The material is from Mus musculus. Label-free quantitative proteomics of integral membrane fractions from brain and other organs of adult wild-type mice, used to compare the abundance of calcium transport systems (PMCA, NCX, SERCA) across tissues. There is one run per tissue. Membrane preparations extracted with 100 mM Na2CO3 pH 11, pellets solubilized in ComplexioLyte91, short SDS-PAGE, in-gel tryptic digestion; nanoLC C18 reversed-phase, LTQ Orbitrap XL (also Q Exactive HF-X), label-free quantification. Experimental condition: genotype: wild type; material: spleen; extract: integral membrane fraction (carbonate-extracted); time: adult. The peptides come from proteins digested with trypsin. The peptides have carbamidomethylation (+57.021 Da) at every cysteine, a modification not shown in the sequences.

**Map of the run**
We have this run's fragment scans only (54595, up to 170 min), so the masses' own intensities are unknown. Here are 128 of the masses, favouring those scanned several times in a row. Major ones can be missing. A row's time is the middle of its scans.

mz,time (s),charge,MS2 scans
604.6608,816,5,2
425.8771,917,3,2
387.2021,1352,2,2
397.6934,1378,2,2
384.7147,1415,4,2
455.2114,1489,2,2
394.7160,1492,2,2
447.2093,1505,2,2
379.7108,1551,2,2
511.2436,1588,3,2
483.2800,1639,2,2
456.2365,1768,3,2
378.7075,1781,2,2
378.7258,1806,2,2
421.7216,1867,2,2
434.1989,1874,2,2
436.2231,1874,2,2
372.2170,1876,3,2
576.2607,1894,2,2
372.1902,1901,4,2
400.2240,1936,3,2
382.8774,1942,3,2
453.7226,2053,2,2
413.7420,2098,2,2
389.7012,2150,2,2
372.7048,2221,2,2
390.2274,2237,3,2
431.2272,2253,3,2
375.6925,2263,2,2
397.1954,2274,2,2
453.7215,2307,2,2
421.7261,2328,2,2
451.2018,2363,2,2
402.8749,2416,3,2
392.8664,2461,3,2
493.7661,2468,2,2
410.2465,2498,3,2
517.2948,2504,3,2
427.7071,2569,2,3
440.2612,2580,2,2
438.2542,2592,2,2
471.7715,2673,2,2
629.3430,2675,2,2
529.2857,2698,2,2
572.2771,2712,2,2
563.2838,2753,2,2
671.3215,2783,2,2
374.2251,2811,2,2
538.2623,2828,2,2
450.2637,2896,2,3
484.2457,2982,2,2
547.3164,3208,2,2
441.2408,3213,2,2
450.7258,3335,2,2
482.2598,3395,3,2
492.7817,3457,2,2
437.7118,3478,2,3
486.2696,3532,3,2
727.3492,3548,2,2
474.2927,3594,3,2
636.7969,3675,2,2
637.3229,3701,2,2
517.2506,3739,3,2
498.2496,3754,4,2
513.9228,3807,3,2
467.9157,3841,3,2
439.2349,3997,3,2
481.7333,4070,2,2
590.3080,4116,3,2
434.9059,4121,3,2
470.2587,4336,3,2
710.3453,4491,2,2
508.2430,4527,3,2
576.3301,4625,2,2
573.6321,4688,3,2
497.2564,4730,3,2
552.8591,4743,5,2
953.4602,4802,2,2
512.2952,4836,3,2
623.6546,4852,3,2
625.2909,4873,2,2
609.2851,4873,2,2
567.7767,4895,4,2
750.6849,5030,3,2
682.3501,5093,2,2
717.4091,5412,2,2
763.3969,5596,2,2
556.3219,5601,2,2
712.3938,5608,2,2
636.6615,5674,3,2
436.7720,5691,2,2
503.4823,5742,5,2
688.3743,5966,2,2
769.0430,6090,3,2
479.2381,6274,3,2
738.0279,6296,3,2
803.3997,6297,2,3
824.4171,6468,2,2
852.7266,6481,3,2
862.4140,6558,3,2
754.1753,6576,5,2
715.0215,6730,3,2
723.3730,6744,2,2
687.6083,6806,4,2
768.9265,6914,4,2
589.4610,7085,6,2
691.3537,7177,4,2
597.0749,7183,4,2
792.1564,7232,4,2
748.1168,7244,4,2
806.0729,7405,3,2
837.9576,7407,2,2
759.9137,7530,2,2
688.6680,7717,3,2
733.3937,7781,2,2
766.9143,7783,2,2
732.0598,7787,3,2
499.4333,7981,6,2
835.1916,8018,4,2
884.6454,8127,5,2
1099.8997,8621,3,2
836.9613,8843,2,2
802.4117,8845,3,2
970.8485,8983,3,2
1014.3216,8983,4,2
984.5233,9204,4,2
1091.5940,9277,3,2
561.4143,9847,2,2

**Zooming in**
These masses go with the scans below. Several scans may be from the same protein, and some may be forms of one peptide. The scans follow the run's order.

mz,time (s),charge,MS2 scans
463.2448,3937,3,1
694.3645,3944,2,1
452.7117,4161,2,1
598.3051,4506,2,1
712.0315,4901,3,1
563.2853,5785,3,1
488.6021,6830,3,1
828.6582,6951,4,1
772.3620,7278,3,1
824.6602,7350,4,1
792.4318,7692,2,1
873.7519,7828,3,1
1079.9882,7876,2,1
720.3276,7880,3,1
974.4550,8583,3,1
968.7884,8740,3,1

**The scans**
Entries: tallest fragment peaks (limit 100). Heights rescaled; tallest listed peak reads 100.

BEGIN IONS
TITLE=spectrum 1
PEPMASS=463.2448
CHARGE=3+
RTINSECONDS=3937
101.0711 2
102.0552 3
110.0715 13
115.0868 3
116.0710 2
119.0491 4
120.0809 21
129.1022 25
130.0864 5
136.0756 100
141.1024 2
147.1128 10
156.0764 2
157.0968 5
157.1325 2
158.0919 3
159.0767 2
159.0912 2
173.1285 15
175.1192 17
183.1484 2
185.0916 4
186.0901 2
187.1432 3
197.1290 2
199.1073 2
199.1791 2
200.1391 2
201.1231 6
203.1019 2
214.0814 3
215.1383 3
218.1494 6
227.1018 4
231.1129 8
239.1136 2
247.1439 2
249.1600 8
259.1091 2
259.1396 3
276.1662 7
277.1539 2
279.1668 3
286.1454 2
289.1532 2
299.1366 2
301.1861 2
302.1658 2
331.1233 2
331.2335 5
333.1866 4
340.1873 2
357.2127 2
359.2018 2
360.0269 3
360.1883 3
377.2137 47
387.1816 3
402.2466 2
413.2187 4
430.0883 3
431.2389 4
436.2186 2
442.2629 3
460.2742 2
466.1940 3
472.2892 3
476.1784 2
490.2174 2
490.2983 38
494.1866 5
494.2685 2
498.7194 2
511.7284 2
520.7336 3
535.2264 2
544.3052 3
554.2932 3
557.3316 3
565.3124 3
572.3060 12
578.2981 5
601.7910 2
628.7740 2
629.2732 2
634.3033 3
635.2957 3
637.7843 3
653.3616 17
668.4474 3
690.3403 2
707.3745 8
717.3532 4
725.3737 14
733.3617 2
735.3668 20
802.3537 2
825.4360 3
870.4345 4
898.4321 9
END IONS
Possible peptides:
1) KLDTGGYYITTR [99%]
Source protein: Tyrosine-protein kinase Fgr (Fgr, P14234)
Assignments: 175.1192 [y1+]; 276.1662 [y2+]; 377.2137 [y3+]; 490.2983 [y4+]; 653.3616 [y5+]; 357.2127 [b3+]; 572.3060 [b6+]; 735.3668 [b7+]; 898.4321 [b8+]; 158.0919 [y1-NH3+]; 259.1396 [y2-NH3+]; 359.2018 [y3-H2O+]; 360.1883 [y3-NH3+]; 472.2892 [y4-H2O+]; 340.1873 [b3-NH3+]; 554.2932 [b6-H2O+]; 717.3532 [b7-H2O+]; 544.3052 [a6+]; 707.3745 [a7+]; 870.4345 [a8+]; 159.0767 [TG internal]; 185.0916 [TT-H2O internal]; 187.1432 [IT-CO internal]; 197.1290 [IT-H2O internal]; 203.1019 [TT internal]; 215.1383 [IT internal]; 249.1600 [YI-CO internal]; 277.1539 [YI internal]; 331.1233 [DTGG internal]; 136.0756 [imm Y]

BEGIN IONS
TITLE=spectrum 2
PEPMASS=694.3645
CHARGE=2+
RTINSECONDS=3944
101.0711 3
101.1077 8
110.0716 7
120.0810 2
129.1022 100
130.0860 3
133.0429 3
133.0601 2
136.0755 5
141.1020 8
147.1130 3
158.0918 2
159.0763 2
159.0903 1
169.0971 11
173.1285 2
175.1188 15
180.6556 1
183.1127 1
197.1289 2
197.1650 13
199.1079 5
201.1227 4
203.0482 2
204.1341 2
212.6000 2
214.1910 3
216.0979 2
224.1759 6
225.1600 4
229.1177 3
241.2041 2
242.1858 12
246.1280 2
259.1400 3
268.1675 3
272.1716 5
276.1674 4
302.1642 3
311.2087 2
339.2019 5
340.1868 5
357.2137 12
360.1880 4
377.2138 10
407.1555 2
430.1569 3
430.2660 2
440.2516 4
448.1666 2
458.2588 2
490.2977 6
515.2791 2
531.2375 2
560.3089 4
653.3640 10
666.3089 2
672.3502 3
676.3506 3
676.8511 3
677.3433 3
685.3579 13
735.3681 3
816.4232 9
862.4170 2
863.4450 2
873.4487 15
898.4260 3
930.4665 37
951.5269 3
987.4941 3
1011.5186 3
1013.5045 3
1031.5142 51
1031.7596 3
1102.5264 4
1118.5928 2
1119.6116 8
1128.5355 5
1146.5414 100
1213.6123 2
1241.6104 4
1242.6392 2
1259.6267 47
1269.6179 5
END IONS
The same neutral mass as scan 1, at another charge and at about the same time. The peaks in common include scan 1's b3+, b7+, b8+, y1+, y2+, y3+, y4+ and y5+.
Possible peptides:
1) KLDTGGYYITTR [99%]
Source protein: Tyrosine-protein kinase Fgr (Fgr, P14234)
Assignments: 175.1188 [y1+]; 276.1674 [y2+]; 377.2138 [y3+]; 490.2977 [y4+]; 653.3640 [y5+]; 816.4232 [y6+]; 873.4487 [y7+]; 930.4665 [y8+]; 1031.5142 [y9+]; 1146.5414 [y10+]; 1259.6267 [y11+]; 242.1858 [b2+]; 357.2137 [b3+]; 458.2588 [b4+]; 515.2791 [b5+]; 735.3681 [b7+]; 898.4260 [b8+]; 1011.5186 [b9+]; 1213.6123 [b11+]; 158.0918 [y1-NH3+]; 259.1400 [y2-NH3+]; 360.1880 [y3-NH3+]; 1013.5045 [y9-H2O+]; 1128.5355 [y10-H2O+]; 1241.6104 [y11-H2O+]; 224.1759 [b2-H2O+]; 225.1600 [b2-NH3+]; 339.2019 [b3-H2O+]; 340.1868 [b3-NH3+]; 440.2516 [b4-H2O+]; 101.1077 [a1+]; 214.1910 [a2+]; 430.2660 [a4+]; 685.3579 [precursor-H2O++]; 159.0763 [TG internal]; 201.1227 [LD-CO internal]; 216.0979 [TGG internal]; 229.1177 [LD internal]; 136.0755 [imm Y]

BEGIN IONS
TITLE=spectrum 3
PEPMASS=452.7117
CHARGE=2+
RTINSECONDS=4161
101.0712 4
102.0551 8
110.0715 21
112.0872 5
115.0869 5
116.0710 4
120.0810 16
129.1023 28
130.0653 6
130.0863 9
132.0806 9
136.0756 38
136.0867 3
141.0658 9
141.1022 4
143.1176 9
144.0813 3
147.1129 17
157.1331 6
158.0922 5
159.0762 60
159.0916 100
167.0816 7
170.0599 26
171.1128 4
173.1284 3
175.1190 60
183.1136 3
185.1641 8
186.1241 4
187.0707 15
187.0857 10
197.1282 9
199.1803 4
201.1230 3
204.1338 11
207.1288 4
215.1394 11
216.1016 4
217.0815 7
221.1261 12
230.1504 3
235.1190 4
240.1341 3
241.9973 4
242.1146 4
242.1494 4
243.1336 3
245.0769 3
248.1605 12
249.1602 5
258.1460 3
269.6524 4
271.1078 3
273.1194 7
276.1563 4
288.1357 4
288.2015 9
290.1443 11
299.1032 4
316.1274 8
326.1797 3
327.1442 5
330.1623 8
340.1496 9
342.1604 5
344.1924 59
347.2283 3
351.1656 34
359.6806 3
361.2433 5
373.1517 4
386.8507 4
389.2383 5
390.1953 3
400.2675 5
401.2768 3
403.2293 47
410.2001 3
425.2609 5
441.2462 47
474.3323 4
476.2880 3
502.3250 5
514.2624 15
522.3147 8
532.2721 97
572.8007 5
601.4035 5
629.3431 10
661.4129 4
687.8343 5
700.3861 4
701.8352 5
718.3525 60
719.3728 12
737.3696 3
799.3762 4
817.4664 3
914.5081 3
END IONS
Possible peptides:
1) DAWEIDR [99%]
Source protein: Tyrosine-protein kinase Fgr (Fgr, P14234)
Assignments: 175.1190 [y1+]; 290.1443 [y2+]; 403.2293 [y3+]; 532.2721 [y4+]; 718.3525 [y5+]; 359.6806 [y5++]; 187.0707 [b2+]; 373.1517 [b3+]; 158.0922 [y1-NH3+]; 273.1194 [y2-NH3+]; 514.2624 [y4-H2O+]; 351.1656 [y5-NH3++]; 159.0762 [a2+]; 215.1394 [EI-CO internal]; 243.1336 [EI internal]; 288.1357 [WE-CO internal]; 316.1274 [WE internal]; 102.0551 [imm E]; 112.0872 [imm R-NH3]; 159.0916 [imm W]

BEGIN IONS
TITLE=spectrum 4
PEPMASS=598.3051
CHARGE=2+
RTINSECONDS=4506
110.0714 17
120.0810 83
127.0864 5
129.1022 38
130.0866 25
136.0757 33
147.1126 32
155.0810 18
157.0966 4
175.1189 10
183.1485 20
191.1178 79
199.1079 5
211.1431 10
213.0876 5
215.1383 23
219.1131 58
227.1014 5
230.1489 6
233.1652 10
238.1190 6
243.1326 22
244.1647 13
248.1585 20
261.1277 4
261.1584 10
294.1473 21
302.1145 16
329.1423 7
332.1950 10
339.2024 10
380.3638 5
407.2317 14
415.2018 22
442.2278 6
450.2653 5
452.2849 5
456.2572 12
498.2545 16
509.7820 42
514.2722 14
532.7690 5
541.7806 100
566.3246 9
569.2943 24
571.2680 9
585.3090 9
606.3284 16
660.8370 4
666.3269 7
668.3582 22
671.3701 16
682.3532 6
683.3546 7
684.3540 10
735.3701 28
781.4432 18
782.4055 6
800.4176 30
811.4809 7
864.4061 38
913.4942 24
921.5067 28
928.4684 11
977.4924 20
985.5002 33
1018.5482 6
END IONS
Possible peptides:
1) AFLEEAQIM(+15.99)K [99%]
Source protein: Tyrosine-protein kinase Fgr (Fgr, P14234)
Assignments: 147.1126 [y1+]; 294.1473 [y2+]; 407.2317 [y3+]; 606.3284 [y5+]; 735.3701 [y6+]; 864.4061 [y7+]; 977.4924 [y8+]; 219.1131 [b2+]; 332.1950 [b3+]; 129.1022 [y1-H2O+]; 130.0866 [y1-NH3+]; 230.1489 [y2-CH4SO+]; 671.3701 [y6-CH4SO+]; 800.4176 [y7-CH4SO+]; 913.4942 [y8-CH4SO+]; 985.5002 [b9-CH4SO+]; 191.1178 [a2+]; 329.1423 [EAQ internal]; 442.2278 [EAQI internal]; 120.0810 [imm F]

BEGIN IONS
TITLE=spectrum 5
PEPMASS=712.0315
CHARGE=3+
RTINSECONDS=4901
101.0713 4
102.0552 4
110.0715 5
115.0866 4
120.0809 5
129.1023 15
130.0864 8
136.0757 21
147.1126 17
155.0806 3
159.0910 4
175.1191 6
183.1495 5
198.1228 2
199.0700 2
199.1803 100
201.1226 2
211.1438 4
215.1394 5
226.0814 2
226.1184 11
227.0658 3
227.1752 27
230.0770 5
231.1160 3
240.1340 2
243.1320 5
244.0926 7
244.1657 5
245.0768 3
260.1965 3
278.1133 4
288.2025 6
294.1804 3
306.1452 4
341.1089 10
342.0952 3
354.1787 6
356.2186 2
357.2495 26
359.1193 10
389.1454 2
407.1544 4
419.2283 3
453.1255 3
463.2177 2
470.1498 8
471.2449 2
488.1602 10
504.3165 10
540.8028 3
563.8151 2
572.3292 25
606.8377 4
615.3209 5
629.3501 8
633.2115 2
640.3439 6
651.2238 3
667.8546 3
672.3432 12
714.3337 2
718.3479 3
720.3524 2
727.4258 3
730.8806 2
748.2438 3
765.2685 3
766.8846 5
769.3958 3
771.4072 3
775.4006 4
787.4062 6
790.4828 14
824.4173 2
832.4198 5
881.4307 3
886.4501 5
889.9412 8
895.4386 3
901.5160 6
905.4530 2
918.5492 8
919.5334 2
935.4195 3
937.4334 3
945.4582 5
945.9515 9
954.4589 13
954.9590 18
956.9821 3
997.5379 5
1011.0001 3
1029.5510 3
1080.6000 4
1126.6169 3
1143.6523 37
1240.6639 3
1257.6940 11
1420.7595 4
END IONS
Possible peptides:
1) LIEDNEYNPQQGTKFPIK [99%]
Source protein: Tyrosine-protein kinase Fgr (Fgr, P14234)
Assignments: 147.1126 [y1+]; 260.1965 [y2+]; 357.2495 [y3+]; 504.3165 [y4+]; 790.4828 [y7+]; 1143.6523 [y10+]; 572.3292 [y10++]; 1257.6940 [y11+]; 629.3501 [y11++]; 1420.7595 [y12+]; 775.4006 [y13++]; 832.4198 [y14++]; 889.9412 [y15++]; 954.4589 [y16++]; 1011.0001 [y17++]; 227.1752 [b2+]; 356.2186 [b3+]; 471.2449 [b4+]; 714.3337 [b6+]; 129.1023 [y1-H2O+]; 130.0864 [y1-NH3+]; 901.5160 [y8-NH3+]; 1126.6169 [y10-NH3+]; 563.8151 [y10-NH3++]; 1240.6639 [y11-NH3+]; 766.8846 [y13-NH3++]; 881.4307 [y15-NH3++]; 945.4582 [y16-H2O++]; 945.9515 [y16-NH3++]; 199.1803 [a2+]; 183.1495 [PI-CO internal]; 198.1228 [PQ-CO internal]; 211.1438 [PI internal]; 215.1394 [IE-CO internal]; 226.0814 [NE-H2O internal]; 226.1184 [PQ internal]; 227.0658 [ED-H2O internal]; 230.0770 [DN internal]; 243.1320 [IE internal]; 244.0926 [NE internal]; 245.0768 [ED internal]; 278.1133 [YN internal]; 341.1089 [EDN-H2O internal]; 354.1787 [PQQ internal]; 359.1193 [EDN internal]; 389.1454 [NEY-H2O internal]; 407.1544 [NEY internal]; 488.1602 [EDNE internal]; 640.3439 [PQQGTK internal]; 101.0713 [imm Q]; 102.0552 [imm E]; 120.0809 [imm F]; 136.0757 [imm Y]; 954.9590 [y16++ isotope]

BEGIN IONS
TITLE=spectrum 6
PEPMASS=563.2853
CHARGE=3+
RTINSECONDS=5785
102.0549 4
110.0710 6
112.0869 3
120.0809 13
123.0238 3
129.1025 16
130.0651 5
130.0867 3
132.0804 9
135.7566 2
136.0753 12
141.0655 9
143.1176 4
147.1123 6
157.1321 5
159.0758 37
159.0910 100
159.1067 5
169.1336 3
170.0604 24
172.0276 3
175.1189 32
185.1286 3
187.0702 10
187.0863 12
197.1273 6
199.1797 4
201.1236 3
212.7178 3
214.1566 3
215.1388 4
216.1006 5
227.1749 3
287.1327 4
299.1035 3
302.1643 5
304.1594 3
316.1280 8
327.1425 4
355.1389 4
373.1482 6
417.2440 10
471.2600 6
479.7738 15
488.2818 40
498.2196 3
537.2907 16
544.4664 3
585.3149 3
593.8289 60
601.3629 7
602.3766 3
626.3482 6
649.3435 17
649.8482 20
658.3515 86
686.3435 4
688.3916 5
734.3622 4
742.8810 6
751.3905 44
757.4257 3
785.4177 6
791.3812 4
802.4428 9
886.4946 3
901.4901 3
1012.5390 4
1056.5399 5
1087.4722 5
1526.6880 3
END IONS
Compared with scan 3, the neutral mass is about 783.43 Da heavier. Shared peaks include that scan's b2+, b3+ and y1+. Moved by the same mass, divided by the ion's charge: that scan's y5++ to 751.3905 (y12++ here).
Possible peptides:
1) DAWEIDRNSIALER [99%]
Source protein: Tyrosine-protein kinase Fgr (Fgr, P14234)
Assignments: 175.1189 [y1+]; 304.1594 [y2+]; 417.2440 [y3+]; 488.2818 [y4+]; 601.3629 [y5+]; 688.3916 [y6+]; 802.4428 [y7+]; 479.7738 [y8++]; 537.2907 [y9++]; 593.8289 [y10++]; 658.3515 [y11++]; 751.3905 [y12++]; 187.0702 [b2+]; 373.1482 [b3+]; 1087.4722 [b9+]; 287.1327 [y2-NH3+]; 471.2600 [y4-NH3+]; 785.4177 [y7-NH3+]; 1056.5399 [y9-NH3+]; 585.3149 [y10-NH3++]; 649.3435 [y11-H2O++]; 649.8482 [y11-NH3++]; 742.8810 [y12-NH3++]; 355.1389 [b3-H2O+]; 159.0758 [a2+]; 157.1321 [IA-CO internal]; 185.1286 [IA internal]; 201.1236 [SI internal]; 316.1280 [WE internal]; 102.0549 [imm E]; 112.0869 [imm R-NH3]; 159.0910 [imm W]

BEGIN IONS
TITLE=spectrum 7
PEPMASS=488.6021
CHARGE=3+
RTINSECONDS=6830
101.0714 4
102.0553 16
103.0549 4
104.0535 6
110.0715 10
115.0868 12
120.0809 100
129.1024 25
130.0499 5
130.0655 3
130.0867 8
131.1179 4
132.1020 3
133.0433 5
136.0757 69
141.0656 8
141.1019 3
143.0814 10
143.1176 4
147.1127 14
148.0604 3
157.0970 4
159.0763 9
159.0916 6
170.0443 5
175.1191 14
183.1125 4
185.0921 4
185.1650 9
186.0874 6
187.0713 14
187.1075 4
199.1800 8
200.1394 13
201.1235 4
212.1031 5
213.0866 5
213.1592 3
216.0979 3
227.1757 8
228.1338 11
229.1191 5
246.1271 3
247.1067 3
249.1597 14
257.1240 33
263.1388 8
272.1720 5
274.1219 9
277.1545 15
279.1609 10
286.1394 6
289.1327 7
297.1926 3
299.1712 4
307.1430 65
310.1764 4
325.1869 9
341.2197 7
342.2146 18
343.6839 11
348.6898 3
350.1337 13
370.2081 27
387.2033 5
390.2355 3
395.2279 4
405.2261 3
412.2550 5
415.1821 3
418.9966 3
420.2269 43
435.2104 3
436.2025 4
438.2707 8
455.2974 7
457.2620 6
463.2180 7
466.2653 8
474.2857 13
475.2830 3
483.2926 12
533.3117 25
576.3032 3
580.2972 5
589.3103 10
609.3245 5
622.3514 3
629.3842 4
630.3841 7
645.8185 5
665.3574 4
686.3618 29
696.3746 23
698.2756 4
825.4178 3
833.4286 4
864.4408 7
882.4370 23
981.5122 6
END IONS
Possible peptides:
1) AANILVGEYLICK [99%]
Source protein: Tyrosine-protein kinase Fgr (Fgr, P14234)
Assignments: 147.1127 [y1+]; 307.1430 [y2+]; 420.2269 [y3+]; 533.3117 [y4+]; 696.3746 [y5+]; 348.6898 [y5++]; 825.4178 [y6+]; 882.4370 [y7+]; 981.5122 [y8+]; 143.0814 [b2+]; 257.1240 [b3+]; 370.2081 [b4+]; 483.2926 [b5+]; 129.1024 [y1-H2O+]; 130.0867 [y1-NH3+]; 289.1327 [y2-H2O+]; 466.2653 [b5-NH3+]; 622.3514 [b7-NH3+]; 115.0868 [a2+]; 342.2146 [a4+]; 455.2974 [a5+]; 286.1394 [VGE internal]; 299.1712 [ANI internal]; 341.2197 [NIL internal]; 350.1337 [GEY internal]; 387.2033 [LIC internal]; 390.2355 [YLI internal]; 412.2550 [ANIL internal]; 463.2180 [GEYL internal]; 102.0553 [imm E]; 133.0433 [imm C(cam)]; 136.0757 [imm Y]

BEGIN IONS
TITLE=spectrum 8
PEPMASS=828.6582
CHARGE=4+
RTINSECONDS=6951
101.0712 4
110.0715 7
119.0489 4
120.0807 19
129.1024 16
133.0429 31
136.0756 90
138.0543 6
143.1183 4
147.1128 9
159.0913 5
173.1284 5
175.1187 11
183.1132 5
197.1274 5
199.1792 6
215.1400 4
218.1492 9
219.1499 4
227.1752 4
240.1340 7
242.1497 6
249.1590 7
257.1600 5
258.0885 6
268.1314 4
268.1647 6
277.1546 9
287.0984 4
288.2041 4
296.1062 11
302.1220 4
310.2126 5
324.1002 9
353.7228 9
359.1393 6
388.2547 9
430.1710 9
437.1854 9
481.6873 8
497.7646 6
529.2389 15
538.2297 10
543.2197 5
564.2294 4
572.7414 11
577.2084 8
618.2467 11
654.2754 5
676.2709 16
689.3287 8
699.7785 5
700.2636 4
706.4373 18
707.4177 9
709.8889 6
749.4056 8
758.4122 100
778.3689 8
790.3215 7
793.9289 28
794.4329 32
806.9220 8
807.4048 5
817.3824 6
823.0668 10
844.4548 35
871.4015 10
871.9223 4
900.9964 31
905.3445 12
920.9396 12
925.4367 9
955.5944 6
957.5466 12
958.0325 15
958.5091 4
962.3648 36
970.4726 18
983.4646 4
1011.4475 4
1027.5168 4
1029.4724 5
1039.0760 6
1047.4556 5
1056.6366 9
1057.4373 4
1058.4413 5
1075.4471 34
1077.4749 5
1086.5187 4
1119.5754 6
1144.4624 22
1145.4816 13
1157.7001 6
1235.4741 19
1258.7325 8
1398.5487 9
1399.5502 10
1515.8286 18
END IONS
Possible peptides:
1) HYM(+15.99)EVNDGLCYLLTAPCTTTKPQTLGLAK [99%]
Source protein: Tyrosine-protein kinase Fgr (Fgr, P14234)
Assignments: 147.1128 [y1+]; 218.1492 [y2+]; 388.2547 [y4+]; 955.5944 [y9+]; 1056.6366 [y10+]; 1157.7001 [y11+]; 1258.7325 [y12+]; 709.8889 [y13++]; 1515.8286 [y14+]; 758.4122 [y14++]; 793.9289 [y15++]; 844.4548 [y16++]; 900.9964 [y17++]; 957.5466 [y18++]; 1039.0760 [y19++]; 577.2084 [b4+]; 676.2709 [b5+]; 790.3215 [b6+]; 905.3445 [b7+]; 962.3648 [b8+]; 481.6873 [b8++]; 1075.4471 [b9+]; 538.2297 [b9++]; 1235.4741 [b10+]; 618.2467 [b10++]; 1398.5487 [b11+]; 699.7785 [b11++]; 129.1024 [y1-H2O+]; 749.4056 [y14-H2O++]; 1011.4475 [b9-CH4SO+]; 1057.4373 [b9-H2O+]; 1058.4413 [b9-NH3+]; 1047.4556 [a9+]; 197.1274 [LT-H2O internal]; 199.1792 [LL-CO internal]; 215.1400 [LT internal]; 227.1752 [LL internal]; 242.1497 [GLA internal]; 249.1590 [YL-CO internal]; 258.0885 [PC internal]; 277.1546 [YL internal]; 287.0984 [NDG internal]; 296.1062 [CY-CO internal]; 324.1002 [CY internal]; 359.1393 [PCT internal]; 437.1854 [LCY internal]; 689.3287 [PCTTTK internal]; 101.0712 [imm Q]; 110.0715 [imm H]; 133.0429 [imm C(cam)]; 136.0756 [imm Y]; 794.4329 [y15++ isotope]; 1399.5502 [b11+ isotope]

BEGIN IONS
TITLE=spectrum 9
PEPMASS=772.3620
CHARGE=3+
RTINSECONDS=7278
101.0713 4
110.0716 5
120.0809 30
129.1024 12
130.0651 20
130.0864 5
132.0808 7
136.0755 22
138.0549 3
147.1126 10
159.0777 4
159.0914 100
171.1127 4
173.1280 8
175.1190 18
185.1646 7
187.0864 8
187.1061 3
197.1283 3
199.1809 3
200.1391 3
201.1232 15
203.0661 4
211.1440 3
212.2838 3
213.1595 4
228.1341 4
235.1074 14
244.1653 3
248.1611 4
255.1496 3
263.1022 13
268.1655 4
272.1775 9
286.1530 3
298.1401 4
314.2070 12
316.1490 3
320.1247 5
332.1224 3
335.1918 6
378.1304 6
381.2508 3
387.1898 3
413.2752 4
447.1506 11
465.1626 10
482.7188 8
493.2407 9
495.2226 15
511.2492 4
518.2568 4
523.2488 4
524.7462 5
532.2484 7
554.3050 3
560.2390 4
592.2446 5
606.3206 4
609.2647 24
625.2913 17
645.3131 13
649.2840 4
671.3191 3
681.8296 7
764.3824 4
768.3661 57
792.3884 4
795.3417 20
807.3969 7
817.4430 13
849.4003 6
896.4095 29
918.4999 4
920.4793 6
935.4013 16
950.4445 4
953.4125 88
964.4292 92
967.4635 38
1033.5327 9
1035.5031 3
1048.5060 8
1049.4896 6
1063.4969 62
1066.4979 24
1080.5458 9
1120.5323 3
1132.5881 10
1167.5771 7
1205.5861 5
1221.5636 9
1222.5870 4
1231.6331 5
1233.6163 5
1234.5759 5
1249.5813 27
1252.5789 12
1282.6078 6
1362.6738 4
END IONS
Possible peptides:
1) RLGTGCFGDVWLGTWNCSTK [99%]
Source protein: Tyrosine-protein kinase Fgr (Fgr, P14234)
Assignments: 147.1126 [y1+]; 248.1611 [y2+]; 335.1918 [y3+]; 495.2226 [y4+]; 609.2647 [y5+]; 795.3417 [y6+]; 953.4125 [y8+]; 1066.4979 [y9+]; 1252.5789 [y10+]; 645.3131 [b6+]; 792.3884 [b7+]; 849.4003 [b8+]; 964.4292 [b9+]; 482.7188 [b9++]; 1063.4969 [b10+]; 532.2484 [b10++]; 1249.5813 [b11+]; 625.2913 [b11++]; 681.8296 [b12++]; 129.1024 [y1-H2O+]; 130.0864 [y1-NH3+]; 592.2446 [y5-NH3+]; 935.4013 [y8-H2O+]; 524.7462 [y9-H2O++]; 1234.5759 [y10-H2O+]; 523.2488 [b10-H2O++]; 764.3824 [a7+]; 1035.5031 [a10+]; 159.0777 [GT internal]; 171.1127 [LG internal]; 286.1530 [VW internal]; 320.1247 [FGD internal]; 120.0809 [imm F]; 159.0914 [imm W]
Probably co-isolated: DFDSLAQPSFFDR (2+, m/z 772.85): 175.1190 [y1+]; 263.1022 [b2+]; 378.1304 [b3+]; 465.1626 [b4+]; 649.2840 [b6+]; 768.3661 [y6+]; 967.4635 [y8+]; 1080.5458 [y9+]; 1167.5771 [y10+]; 1282.6078 [y11+]

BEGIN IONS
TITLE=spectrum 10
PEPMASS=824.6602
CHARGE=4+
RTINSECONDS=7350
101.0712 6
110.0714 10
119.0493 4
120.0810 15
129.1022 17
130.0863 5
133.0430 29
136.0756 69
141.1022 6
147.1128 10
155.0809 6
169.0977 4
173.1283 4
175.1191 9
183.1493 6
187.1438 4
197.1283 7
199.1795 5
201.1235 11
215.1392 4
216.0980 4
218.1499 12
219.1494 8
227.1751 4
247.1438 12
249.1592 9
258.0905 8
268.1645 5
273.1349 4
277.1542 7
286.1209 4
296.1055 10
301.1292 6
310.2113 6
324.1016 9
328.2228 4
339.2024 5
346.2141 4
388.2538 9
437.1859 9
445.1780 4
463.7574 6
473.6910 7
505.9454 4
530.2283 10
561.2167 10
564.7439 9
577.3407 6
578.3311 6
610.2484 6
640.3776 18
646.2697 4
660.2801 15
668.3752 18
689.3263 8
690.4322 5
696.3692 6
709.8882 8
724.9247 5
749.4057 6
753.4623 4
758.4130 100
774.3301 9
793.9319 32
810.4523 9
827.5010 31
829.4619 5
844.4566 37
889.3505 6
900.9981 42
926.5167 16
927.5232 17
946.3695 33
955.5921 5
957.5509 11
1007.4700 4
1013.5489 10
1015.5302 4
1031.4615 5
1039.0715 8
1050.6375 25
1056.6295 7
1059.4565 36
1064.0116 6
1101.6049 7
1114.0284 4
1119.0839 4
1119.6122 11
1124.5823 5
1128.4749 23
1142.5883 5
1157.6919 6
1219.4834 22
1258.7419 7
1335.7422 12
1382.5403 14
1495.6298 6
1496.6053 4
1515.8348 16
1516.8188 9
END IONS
Against scan 8, the neutral mass is about 15.99 Da lighter. Shared peaks include that scan's y13++, y14+, y14++, y15++, y16++, y17++, y18++ and y19++. Moved by the same mass: that scan's b4+ to 561.2167, b5+ to 660.2801, b6+ to 774.3301, b7+ to 889.3505, b8+ to 946.3695.
Possible peptides:
1) HYMEVNDGLCYLLTAPCTTTKPQTLGLAK [99%]
Source protein: Tyrosine-protein kinase Fgr (Fgr, P14234)
Assignments: 147.1128 [y1+]; 218.1499 [y2+]; 388.2538 [y4+]; 827.5010 [y8+]; 955.5921 [y9+]; 1056.6295 [y10+]; 1157.6919 [y11+]; 1258.7419 [y12+]; 709.8882 [y13++]; 1515.8348 [y14+]; 758.4130 [y14++]; 505.9454 [y14+++]; 793.9319 [y15++]; 844.4566 [y16++]; 900.9981 [y17++]; 957.5509 [y18++]; 1039.0715 [y19++]; 1119.0839 [y20++]; 301.1292 [b2+]; 561.2167 [b4+]; 660.2801 [b5+]; 774.3301 [b6+]; 889.3505 [b7+]; 445.1780 [b7++]; 946.3695 [b8+]; 473.6910 [b8++]; 1059.4565 [b9+]; 530.2283 [b9++]; 1219.4834 [b10+]; 610.2484 [b10++]; 1382.5403 [b11+]; 1495.6298 [b12+]; 129.1022 [y1-H2O+]; 130.0863 [y1-NH3+]; 201.1235 [y2-NH3+]; 749.4057 [y14-H2O++]; 273.1349 [a2+]; 1031.4615 [a9+]; 141.1022 [AP-CO internal]; 169.0977 [AP internal]; 187.1438 [LT-CO internal]; 197.1283 [LT-H2O internal]; 199.1795 [LL-CO internal]; 215.1392 [LT internal]; 227.1751 [LL internal]; 249.1592 [YL-CO internal]; 258.0905 [PC internal]; 277.1542 [YL internal]; 296.1055 [CY-CO internal]; 310.2113 [LLT-H2O internal]; 324.1016 [CY internal]; 328.2228 [LLT internal]; 437.1859 [LCY internal]; 689.3263 [PCTTTK internal]; 101.0712 [imm Q]; 110.0714 [imm H]; 133.0430 [imm C(cam)]; 136.0756 [imm Y]

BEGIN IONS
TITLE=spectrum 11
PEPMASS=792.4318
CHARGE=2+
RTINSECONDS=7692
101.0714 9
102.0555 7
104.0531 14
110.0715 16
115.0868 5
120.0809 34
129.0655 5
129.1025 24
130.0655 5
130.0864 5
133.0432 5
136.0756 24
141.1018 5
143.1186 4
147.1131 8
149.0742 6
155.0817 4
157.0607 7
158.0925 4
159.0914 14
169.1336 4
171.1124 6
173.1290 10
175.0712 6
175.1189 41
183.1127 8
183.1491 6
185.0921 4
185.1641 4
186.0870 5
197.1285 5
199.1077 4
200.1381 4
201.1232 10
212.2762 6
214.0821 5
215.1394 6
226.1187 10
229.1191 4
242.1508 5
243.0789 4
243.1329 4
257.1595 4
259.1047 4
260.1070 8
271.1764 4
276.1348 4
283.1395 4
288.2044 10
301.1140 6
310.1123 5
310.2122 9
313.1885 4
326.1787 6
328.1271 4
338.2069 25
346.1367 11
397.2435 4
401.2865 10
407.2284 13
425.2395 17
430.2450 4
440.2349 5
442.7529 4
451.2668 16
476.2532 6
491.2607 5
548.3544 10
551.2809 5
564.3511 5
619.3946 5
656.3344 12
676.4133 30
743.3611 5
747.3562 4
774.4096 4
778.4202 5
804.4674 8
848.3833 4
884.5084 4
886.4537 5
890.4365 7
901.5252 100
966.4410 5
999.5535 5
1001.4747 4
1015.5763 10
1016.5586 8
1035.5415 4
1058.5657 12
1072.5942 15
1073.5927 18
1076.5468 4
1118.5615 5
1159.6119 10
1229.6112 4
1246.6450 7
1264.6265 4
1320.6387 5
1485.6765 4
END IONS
Possible peptides:
1) (-17.03)-QLLSSGNPQGAFLIR [99%]
Source protein: Tyrosine-protein kinase Fgr (Fgr, P14234)
Assignments: 175.1189 [y1+]; 288.2044 [y2+]; 401.2865 [y3+]; 548.3544 [y4+]; 619.3946 [y5+]; 676.4133 [y6+]; 804.4674 [y7+]; 901.5252 [y8+]; 451.2668 [y8++]; 1015.5763 [y9+]; 1072.5942 [y10+]; 1159.6119 [y11+]; 1246.6450 [y12+]; 338.2069 [b3+]; 425.2395 [b4+]; 158.0925 [y1-NH3+]; 271.1764 [y2-NH3+]; 884.5084 [y8-NH3+]; 442.7529 [y8-NH3++]; 407.2284 [b4-H2O+]; 551.2809 [b6-H2O+]; 890.4365 [b9-H2O+]; 197.1285 [a2+]; 310.2122 [a3+]; 397.2435 [a4+]; 129.0655 [GA internal]; 157.0607 [SS-H2O internal]; 173.1290 [LS-CO internal]; 175.0712 [SS internal]; 183.1127 [LS-H2O internal]; 186.0870 [QG internal]; 201.1232 [LS internal]; 226.1187 [PQ internal]; 259.1047 [SGN internal]; 276.1348 [GAF internal]; 283.1395 [PQG internal]; 346.1367 [SSGN internal]; 101.0714 [imm Q]; 120.0809 [imm F]; 1073.5927 [y10+ isotope]

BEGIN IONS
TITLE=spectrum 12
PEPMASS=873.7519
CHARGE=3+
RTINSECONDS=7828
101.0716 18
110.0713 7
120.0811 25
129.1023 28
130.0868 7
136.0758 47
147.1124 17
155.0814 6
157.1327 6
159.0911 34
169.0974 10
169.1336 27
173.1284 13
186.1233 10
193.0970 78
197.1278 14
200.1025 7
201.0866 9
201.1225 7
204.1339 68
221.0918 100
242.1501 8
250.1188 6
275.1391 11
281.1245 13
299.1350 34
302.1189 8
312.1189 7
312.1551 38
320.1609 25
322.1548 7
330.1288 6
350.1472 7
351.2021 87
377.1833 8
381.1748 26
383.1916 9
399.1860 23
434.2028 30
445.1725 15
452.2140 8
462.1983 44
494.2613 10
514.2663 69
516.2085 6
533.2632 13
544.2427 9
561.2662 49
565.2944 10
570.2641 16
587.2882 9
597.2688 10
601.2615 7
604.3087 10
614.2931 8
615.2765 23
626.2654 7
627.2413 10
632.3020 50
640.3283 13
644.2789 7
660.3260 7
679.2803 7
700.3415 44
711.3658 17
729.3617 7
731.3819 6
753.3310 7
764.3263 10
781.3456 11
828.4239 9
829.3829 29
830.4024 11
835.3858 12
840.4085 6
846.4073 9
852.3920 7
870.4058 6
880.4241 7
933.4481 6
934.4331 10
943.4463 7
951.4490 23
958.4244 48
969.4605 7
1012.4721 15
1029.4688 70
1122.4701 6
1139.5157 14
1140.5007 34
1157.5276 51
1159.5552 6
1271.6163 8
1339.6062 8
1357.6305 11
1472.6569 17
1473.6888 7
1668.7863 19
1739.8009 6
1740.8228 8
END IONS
Possible peptides:
1) GYVPSNYVAPVDSIQAEEWYFGK [99%]
Source protein: Tyrosine-protein kinase Fgr (Fgr, P14234)
Assignments: 147.1124 [y1+]; 204.1339 [y2+]; 351.2021 [y3+]; 514.2663 [y4+]; 700.3415 [y5+]; 829.3829 [y6+]; 958.4244 [y7+]; 1029.4688 [y8+]; 1157.5276 [y9+]; 1357.6305 [y11+]; 1472.6569 [y12+]; 1668.7863 [y14+]; 1739.8009 [y15+]; 870.4058 [y15++]; 221.0918 [b2+]; 320.1609 [b3+]; 781.3456 [b7+]; 880.4241 [b8+]; 951.4490 [b9+]; 129.1023 [y1-H2O+]; 130.0868 [y1-NH3+]; 186.1233 [y2-H2O+]; 1139.5157 [y9-H2O+]; 1140.5007 [y9-NH3+]; 570.2641 [y9-H2O++]; 1339.6062 [y11-H2O+]; 601.2615 [b6-NH3+]; 764.3263 [b7-NH3+]; 933.4481 [b9-H2O+]; 934.4331 [b9-NH3+]; 193.0970 [a2+]; 169.0974 [AP internal]; 169.1336 [VP-CO internal]; 173.1284 [SI-CO internal]; 197.1278 [VP internal]; 200.1025 [QA internal]; 201.0866 [AE internal]; 201.1225 [SI internal]; 242.1501 [IQ internal]; 281.1245 [PSN-H2O internal]; 299.1350 [PSN internal]; 312.1189 [AEE-H2O internal]; 312.1551 [PVD internal]; 322.1548 [WY-CO internal]; 330.1288 [AEE internal]; 350.1472 [WY internal]; 377.1833 [NYV internal]; 383.1916 [APVD internal]; 399.1860 [PVDS internal]; 445.1725 [EEW internal]; 462.1983 [PSNY internal]; 516.2085 [AEEW internal]; 561.2662 [PSNYV internal]; 632.3020 [PSNYVA internal]; 640.3283 [PVDSIQ internal]; 101.0716 [imm Q]; 120.0811 [imm F]; 136.0758 [imm Y]; 159.0911 [imm W]

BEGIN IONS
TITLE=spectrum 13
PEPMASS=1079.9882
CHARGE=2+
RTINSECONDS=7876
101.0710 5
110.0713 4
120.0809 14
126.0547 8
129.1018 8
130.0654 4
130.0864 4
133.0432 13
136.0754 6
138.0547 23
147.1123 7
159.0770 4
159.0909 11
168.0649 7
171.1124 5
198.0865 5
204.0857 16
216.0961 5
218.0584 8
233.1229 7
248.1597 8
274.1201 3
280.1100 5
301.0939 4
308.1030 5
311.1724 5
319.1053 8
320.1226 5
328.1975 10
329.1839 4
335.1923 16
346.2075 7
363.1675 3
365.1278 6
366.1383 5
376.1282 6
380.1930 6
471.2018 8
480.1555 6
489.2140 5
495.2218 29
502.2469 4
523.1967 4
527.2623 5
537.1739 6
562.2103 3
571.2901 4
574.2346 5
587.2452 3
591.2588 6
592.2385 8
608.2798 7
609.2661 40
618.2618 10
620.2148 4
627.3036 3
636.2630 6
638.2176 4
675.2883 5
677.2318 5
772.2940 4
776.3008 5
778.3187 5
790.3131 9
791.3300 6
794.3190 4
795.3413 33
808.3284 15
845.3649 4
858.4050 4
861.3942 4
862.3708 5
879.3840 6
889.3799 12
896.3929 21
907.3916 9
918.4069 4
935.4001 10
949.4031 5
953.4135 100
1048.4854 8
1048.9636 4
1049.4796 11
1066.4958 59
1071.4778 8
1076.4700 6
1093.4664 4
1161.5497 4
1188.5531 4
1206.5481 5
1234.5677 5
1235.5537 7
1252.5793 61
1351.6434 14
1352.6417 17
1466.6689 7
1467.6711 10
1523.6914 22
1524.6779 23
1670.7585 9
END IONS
Relative to scan 9, this peptide measures about 156.10 Da lighter. The peaks in common include scan 9's y2+, y3+, y4+, y5+, y6+, y8+, y9+ and y10+. Moved by the same mass: that scan's b6+ to 489.2140 (b5+ here), b9+ to 808.3284 (b8+ here), b10+ to 907.3916 (b9+ here), b11+ to 1093.4664 (b10+ here).
Possible peptides:
1) LGTGCFGDVWLGTWNCSTK [99%]
Source protein: Tyrosine-protein kinase Fgr (Fgr, P14234)
Assignments: 147.1123 [y1+]; 248.1597 [y2+]; 335.1923 [y3+]; 495.2218 [y4+]; 609.2661 [y5+]; 795.3413 [y6+]; 896.3929 [y7+]; 953.4135 [y8+]; 1066.4958 [y9+]; 1252.5793 [y10+]; 1351.6434 [y11+]; 1466.6689 [y12+]; 1523.6914 [y13+]; 1670.7585 [y14+]; 171.1124 [b2+]; 329.1839 [b4+]; 489.2140 [b5+]; 808.3284 [b8+]; 907.3916 [b9+]; 1093.4664 [b10+]; 1206.5481 [b11+]; 129.1018 [y1-H2O+]; 130.0864 [y1-NH3+]; 591.2588 [y5-H2O+]; 592.2385 [y5-NH3+]; 778.3187 [y6-NH3+]; 935.4001 [y8-H2O+]; 1048.4854 [y9-H2O+]; 1234.5677 [y10-H2O+]; 1235.5537 [y10-NH3+]; 311.1724 [b4-H2O+]; 471.2018 [b5-H2O+]; 675.2883 [b7-H2O+]; 790.3131 [b8-H2O+]; 889.3799 [b9-H2O+]; 1188.5531 [b11-H2O+]; 1071.4778 [precursor-NH3++]; 159.0770 [GT internal]; 198.0865 [GTG-H2O internal]; 216.0961 [GTG internal]; 218.0584 [GC internal]; 280.1100 [CF-CO internal]; 301.0939 [TGC-H2O internal]; 308.1030 [CF internal]; 319.1053 [TGC internal]; 320.1226 [FGD internal]; 365.1278 [GCF internal]; 376.1282 [GTGC internal]; 480.1555 [CFGD internal]; 562.2103 [TWNC internal]; 120.0809 [imm F]; 133.0432 [imm C(cam)]; 159.0909 [imm W]; 1352.6417 [y11+ isotope]; 1467.6711 [y12+ isotope]

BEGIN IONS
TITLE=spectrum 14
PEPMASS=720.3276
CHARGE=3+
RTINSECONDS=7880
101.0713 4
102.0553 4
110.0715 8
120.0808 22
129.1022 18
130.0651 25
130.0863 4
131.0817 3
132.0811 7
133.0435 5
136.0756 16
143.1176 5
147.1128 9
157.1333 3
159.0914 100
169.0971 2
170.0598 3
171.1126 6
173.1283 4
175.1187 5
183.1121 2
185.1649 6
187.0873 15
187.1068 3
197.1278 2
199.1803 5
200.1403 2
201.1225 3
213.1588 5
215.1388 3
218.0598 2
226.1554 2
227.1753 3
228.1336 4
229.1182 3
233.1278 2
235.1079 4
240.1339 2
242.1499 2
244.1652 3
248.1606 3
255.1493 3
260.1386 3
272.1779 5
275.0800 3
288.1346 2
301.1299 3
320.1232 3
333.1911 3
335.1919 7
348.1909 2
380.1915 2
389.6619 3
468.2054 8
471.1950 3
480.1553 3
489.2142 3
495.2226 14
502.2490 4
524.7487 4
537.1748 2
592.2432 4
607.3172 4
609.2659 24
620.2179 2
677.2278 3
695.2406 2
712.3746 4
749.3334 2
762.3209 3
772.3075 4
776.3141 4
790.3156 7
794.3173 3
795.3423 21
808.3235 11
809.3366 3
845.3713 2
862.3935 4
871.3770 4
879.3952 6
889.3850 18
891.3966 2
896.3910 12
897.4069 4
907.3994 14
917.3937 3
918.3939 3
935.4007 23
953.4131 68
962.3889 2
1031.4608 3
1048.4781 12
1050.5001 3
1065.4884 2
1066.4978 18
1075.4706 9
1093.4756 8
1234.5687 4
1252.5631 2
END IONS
Same neutral mass as scan 13, at another charge and at about the same time. Shared peaks include scan 13's y2+, y3+, y4+, y5+, y6+, y7+, y8+ and y9+.
Possible peptides:
1) LGTGCFGDVWLGTWNCSTK [99%]
Source protein: Tyrosine-protein kinase Fgr (Fgr, P14234)
Assignments: 147.1128 [y1+]; 248.1606 [y2+]; 335.1919 [y3+]; 495.2226 [y4+]; 609.2659 [y5+]; 795.3423 [y6+]; 896.3910 [y7+]; 953.4131 [y8+]; 1066.4978 [y9+]; 171.1126 [b2+]; 489.2142 [b5+]; 808.3235 [b8+]; 907.3994 [b9+]; 1093.4756 [b10+]; 129.1022 [y1-H2O+]; 130.0863 [y1-NH3+]; 592.2432 [y5-NH3+]; 389.6619 [y6-NH3++]; 935.4007 [y8-H2O+]; 468.2054 [y8-H2O++]; 1048.4781 [y9-H2O+]; 524.7487 [y9-H2O++]; 1234.5687 [y10-H2O+]; 790.3156 [b8-H2O+]; 889.3850 [b9-H2O+]; 1075.4706 [b10-H2O+]; 143.1176 [a2+]; 244.1652 [a3+]; 218.0598 [GC internal]; 260.1386 [TW-CO internal]; 275.0800 [NC internal]; 288.1346 [TW internal]; 301.1299 [WN internal]; 320.1232 [FGD internal]; 480.1553 [CFGD internal]; 120.0808 [imm F]; 133.0435 [imm C(cam)]; 159.0914 [imm W]

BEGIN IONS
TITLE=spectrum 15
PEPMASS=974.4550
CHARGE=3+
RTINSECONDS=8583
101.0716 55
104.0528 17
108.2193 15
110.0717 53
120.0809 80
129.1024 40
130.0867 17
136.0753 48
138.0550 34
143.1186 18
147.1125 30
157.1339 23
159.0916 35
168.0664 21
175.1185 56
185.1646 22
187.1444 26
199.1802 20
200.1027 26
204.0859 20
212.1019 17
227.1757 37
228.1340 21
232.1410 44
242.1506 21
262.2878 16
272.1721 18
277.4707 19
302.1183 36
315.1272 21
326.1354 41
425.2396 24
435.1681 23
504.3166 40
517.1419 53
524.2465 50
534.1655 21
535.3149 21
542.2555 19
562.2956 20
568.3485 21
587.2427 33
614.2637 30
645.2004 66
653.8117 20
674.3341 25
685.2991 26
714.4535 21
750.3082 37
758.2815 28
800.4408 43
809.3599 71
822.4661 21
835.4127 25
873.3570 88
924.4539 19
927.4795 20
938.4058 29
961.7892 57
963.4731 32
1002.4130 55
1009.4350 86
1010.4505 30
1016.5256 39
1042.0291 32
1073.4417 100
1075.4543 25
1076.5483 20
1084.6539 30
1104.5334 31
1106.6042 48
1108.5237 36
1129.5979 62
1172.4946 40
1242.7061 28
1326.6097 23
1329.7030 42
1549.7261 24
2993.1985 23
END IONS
Possible peptides:
1) EGQNLMLPHLVDMAAQVAEGMAYM(+15.99)ER at M+1 [90%]
Source protein: Tyrosine-protein kinase Fgr (Fgr, P14234)
Assignments: 175.1185 [y1+]; 614.2637 [y4+]; 685.2991 [y5+]; 873.3570 [y7+]; 1002.4130 [y8+]; 1073.4417 [y9+]; 1172.4946 [y10+]; 315.1272 [b3+]; 542.2555 [b5+]; 674.3341 [b12++]; 1549.7261 [b14+]; 924.4539 [b17++]; 809.3599 [y7-CH4SO+]; 938.4058 [y8-CH4SO+]; 1009.4350 [y9-CH4SO+]; 1010.4505 [y18-H2O++]; 524.2465 [b5-H2O+]; 562.2956 [PHLVD internal]; 101.0716 [imm Q]; 104.0528 [imm M]; 110.0717 [imm H]; 136.0753 [imm Y]

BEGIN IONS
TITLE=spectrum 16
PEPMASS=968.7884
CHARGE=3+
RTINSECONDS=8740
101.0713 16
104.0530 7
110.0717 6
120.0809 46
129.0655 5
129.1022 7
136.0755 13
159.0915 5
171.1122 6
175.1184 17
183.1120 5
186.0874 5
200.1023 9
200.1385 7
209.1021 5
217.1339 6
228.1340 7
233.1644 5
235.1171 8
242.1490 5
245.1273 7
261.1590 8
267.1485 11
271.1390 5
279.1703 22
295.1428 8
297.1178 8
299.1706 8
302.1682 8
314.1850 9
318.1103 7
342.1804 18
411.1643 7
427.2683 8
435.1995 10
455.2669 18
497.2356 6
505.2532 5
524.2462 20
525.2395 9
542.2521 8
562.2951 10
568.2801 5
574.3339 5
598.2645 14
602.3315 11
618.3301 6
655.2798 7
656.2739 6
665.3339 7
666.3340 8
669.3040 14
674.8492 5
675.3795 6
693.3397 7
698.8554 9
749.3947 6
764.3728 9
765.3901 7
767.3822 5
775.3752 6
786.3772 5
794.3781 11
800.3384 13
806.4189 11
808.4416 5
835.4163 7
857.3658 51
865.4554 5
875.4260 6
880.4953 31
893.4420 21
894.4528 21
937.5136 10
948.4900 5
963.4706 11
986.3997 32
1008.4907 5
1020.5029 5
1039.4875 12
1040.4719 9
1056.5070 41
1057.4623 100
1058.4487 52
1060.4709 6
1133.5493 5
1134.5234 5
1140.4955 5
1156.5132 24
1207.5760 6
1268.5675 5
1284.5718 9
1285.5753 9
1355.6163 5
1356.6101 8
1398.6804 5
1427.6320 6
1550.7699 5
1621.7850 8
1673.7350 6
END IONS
Possible peptides:
1) EGQNLMLPHLVDMAAQVAEGMAYMER [99%]
Source protein: Tyrosine-protein kinase Fgr (Fgr, P14234)
Assignments: 175.1184 [y1+]; 435.1995 [y3+]; 598.2645 [y4+]; 669.3040 [y5+]; 800.3384 [y6+]; 857.3658 [y7+]; 986.3997 [y8+]; 1057.4623 [y9+]; 1156.5132 [y10+]; 1284.5718 [y11+]; 1355.6163 [y12+]; 542.2521 [b5+]; 786.3772 [b7+]; 1020.5029 [b9+]; 775.3752 [b14++]; 209.1021 [y3-H2O++]; 297.1178 [b3-H2O+]; 411.1643 [b4-H2O+]; 524.2462 [b5-H2O+]; 525.2395 [b5-NH3+]; 655.2798 [b6-H2O+]; 656.2739 [b6-NH3+]; 665.3339 [b12-H2O++]; 1356.6101 [b25-H2O++]; 271.1390 [AAQ internal]; 299.1706 [AQV internal]; 318.1103 [DMA internal]; 455.2669 [LMLP internal]; 562.2951 [PHLVD internal]; 693.3397 [PHLVDM internal]; 101.0713 [imm Q]; 104.0530 [imm M]; 110.0717 [imm H]; 136.0755 [imm Y]; 1285.5753 [y11+ isotope]

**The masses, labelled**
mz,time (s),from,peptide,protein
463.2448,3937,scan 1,KLDTGGYYITTR,Fgr
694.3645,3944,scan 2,KLDTGGYYITTR,Fgr
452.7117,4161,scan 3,DAWEIDR,Fgr
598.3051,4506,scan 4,AFLEEAQIM(+15.99)K,Fgr
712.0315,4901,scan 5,LIEDNEYNPQQGTKFPIK,Fgr
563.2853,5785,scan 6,DAWEIDRNSIALER,Fgr
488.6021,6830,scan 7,AANILVGEYLICK,Fgr
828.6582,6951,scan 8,HYM(+15.99)EVNDGLCYLLTAPCTTTKPQTLGLAK,Fgr
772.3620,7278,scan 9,RLGTGCFGDVWLGTWNCSTK,Fgr
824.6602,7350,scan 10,HYMEVNDGLCYLLTAPCTTTKPQTLGLAK,Fgr
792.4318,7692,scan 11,(-17.03)-QLLSSGNPQGAFLIR,Fgr
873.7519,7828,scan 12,GYVPSNYVAPVDSIQAEEWYFGK,Fgr
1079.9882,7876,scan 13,LGTGCFGDVWLGTWNCSTK,Fgr
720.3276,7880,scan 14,LGTGCFGDVWLGTWNCSTK,Fgr
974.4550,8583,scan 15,EGQNLMLPHLVDMAAQVAEGMAYM(+15.99)ER at M+1,Fgr
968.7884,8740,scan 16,EGQNLMLPHLVDMAAQVAEGMAYMER,Fgr

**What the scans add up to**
- Scans 1, 2, 3, 4, 5, 6, 7, 8, 9, 10, 11, 12, 13, 14, 15 and 16: 12 peptides of Tyrosine-protein kinase Fgr (Fgr, P14234). These scans cover residues 114-136, 145-159, 190-201, 213-275, 290-299, 338-363, 373-385 and 394-411 of its 517 residues.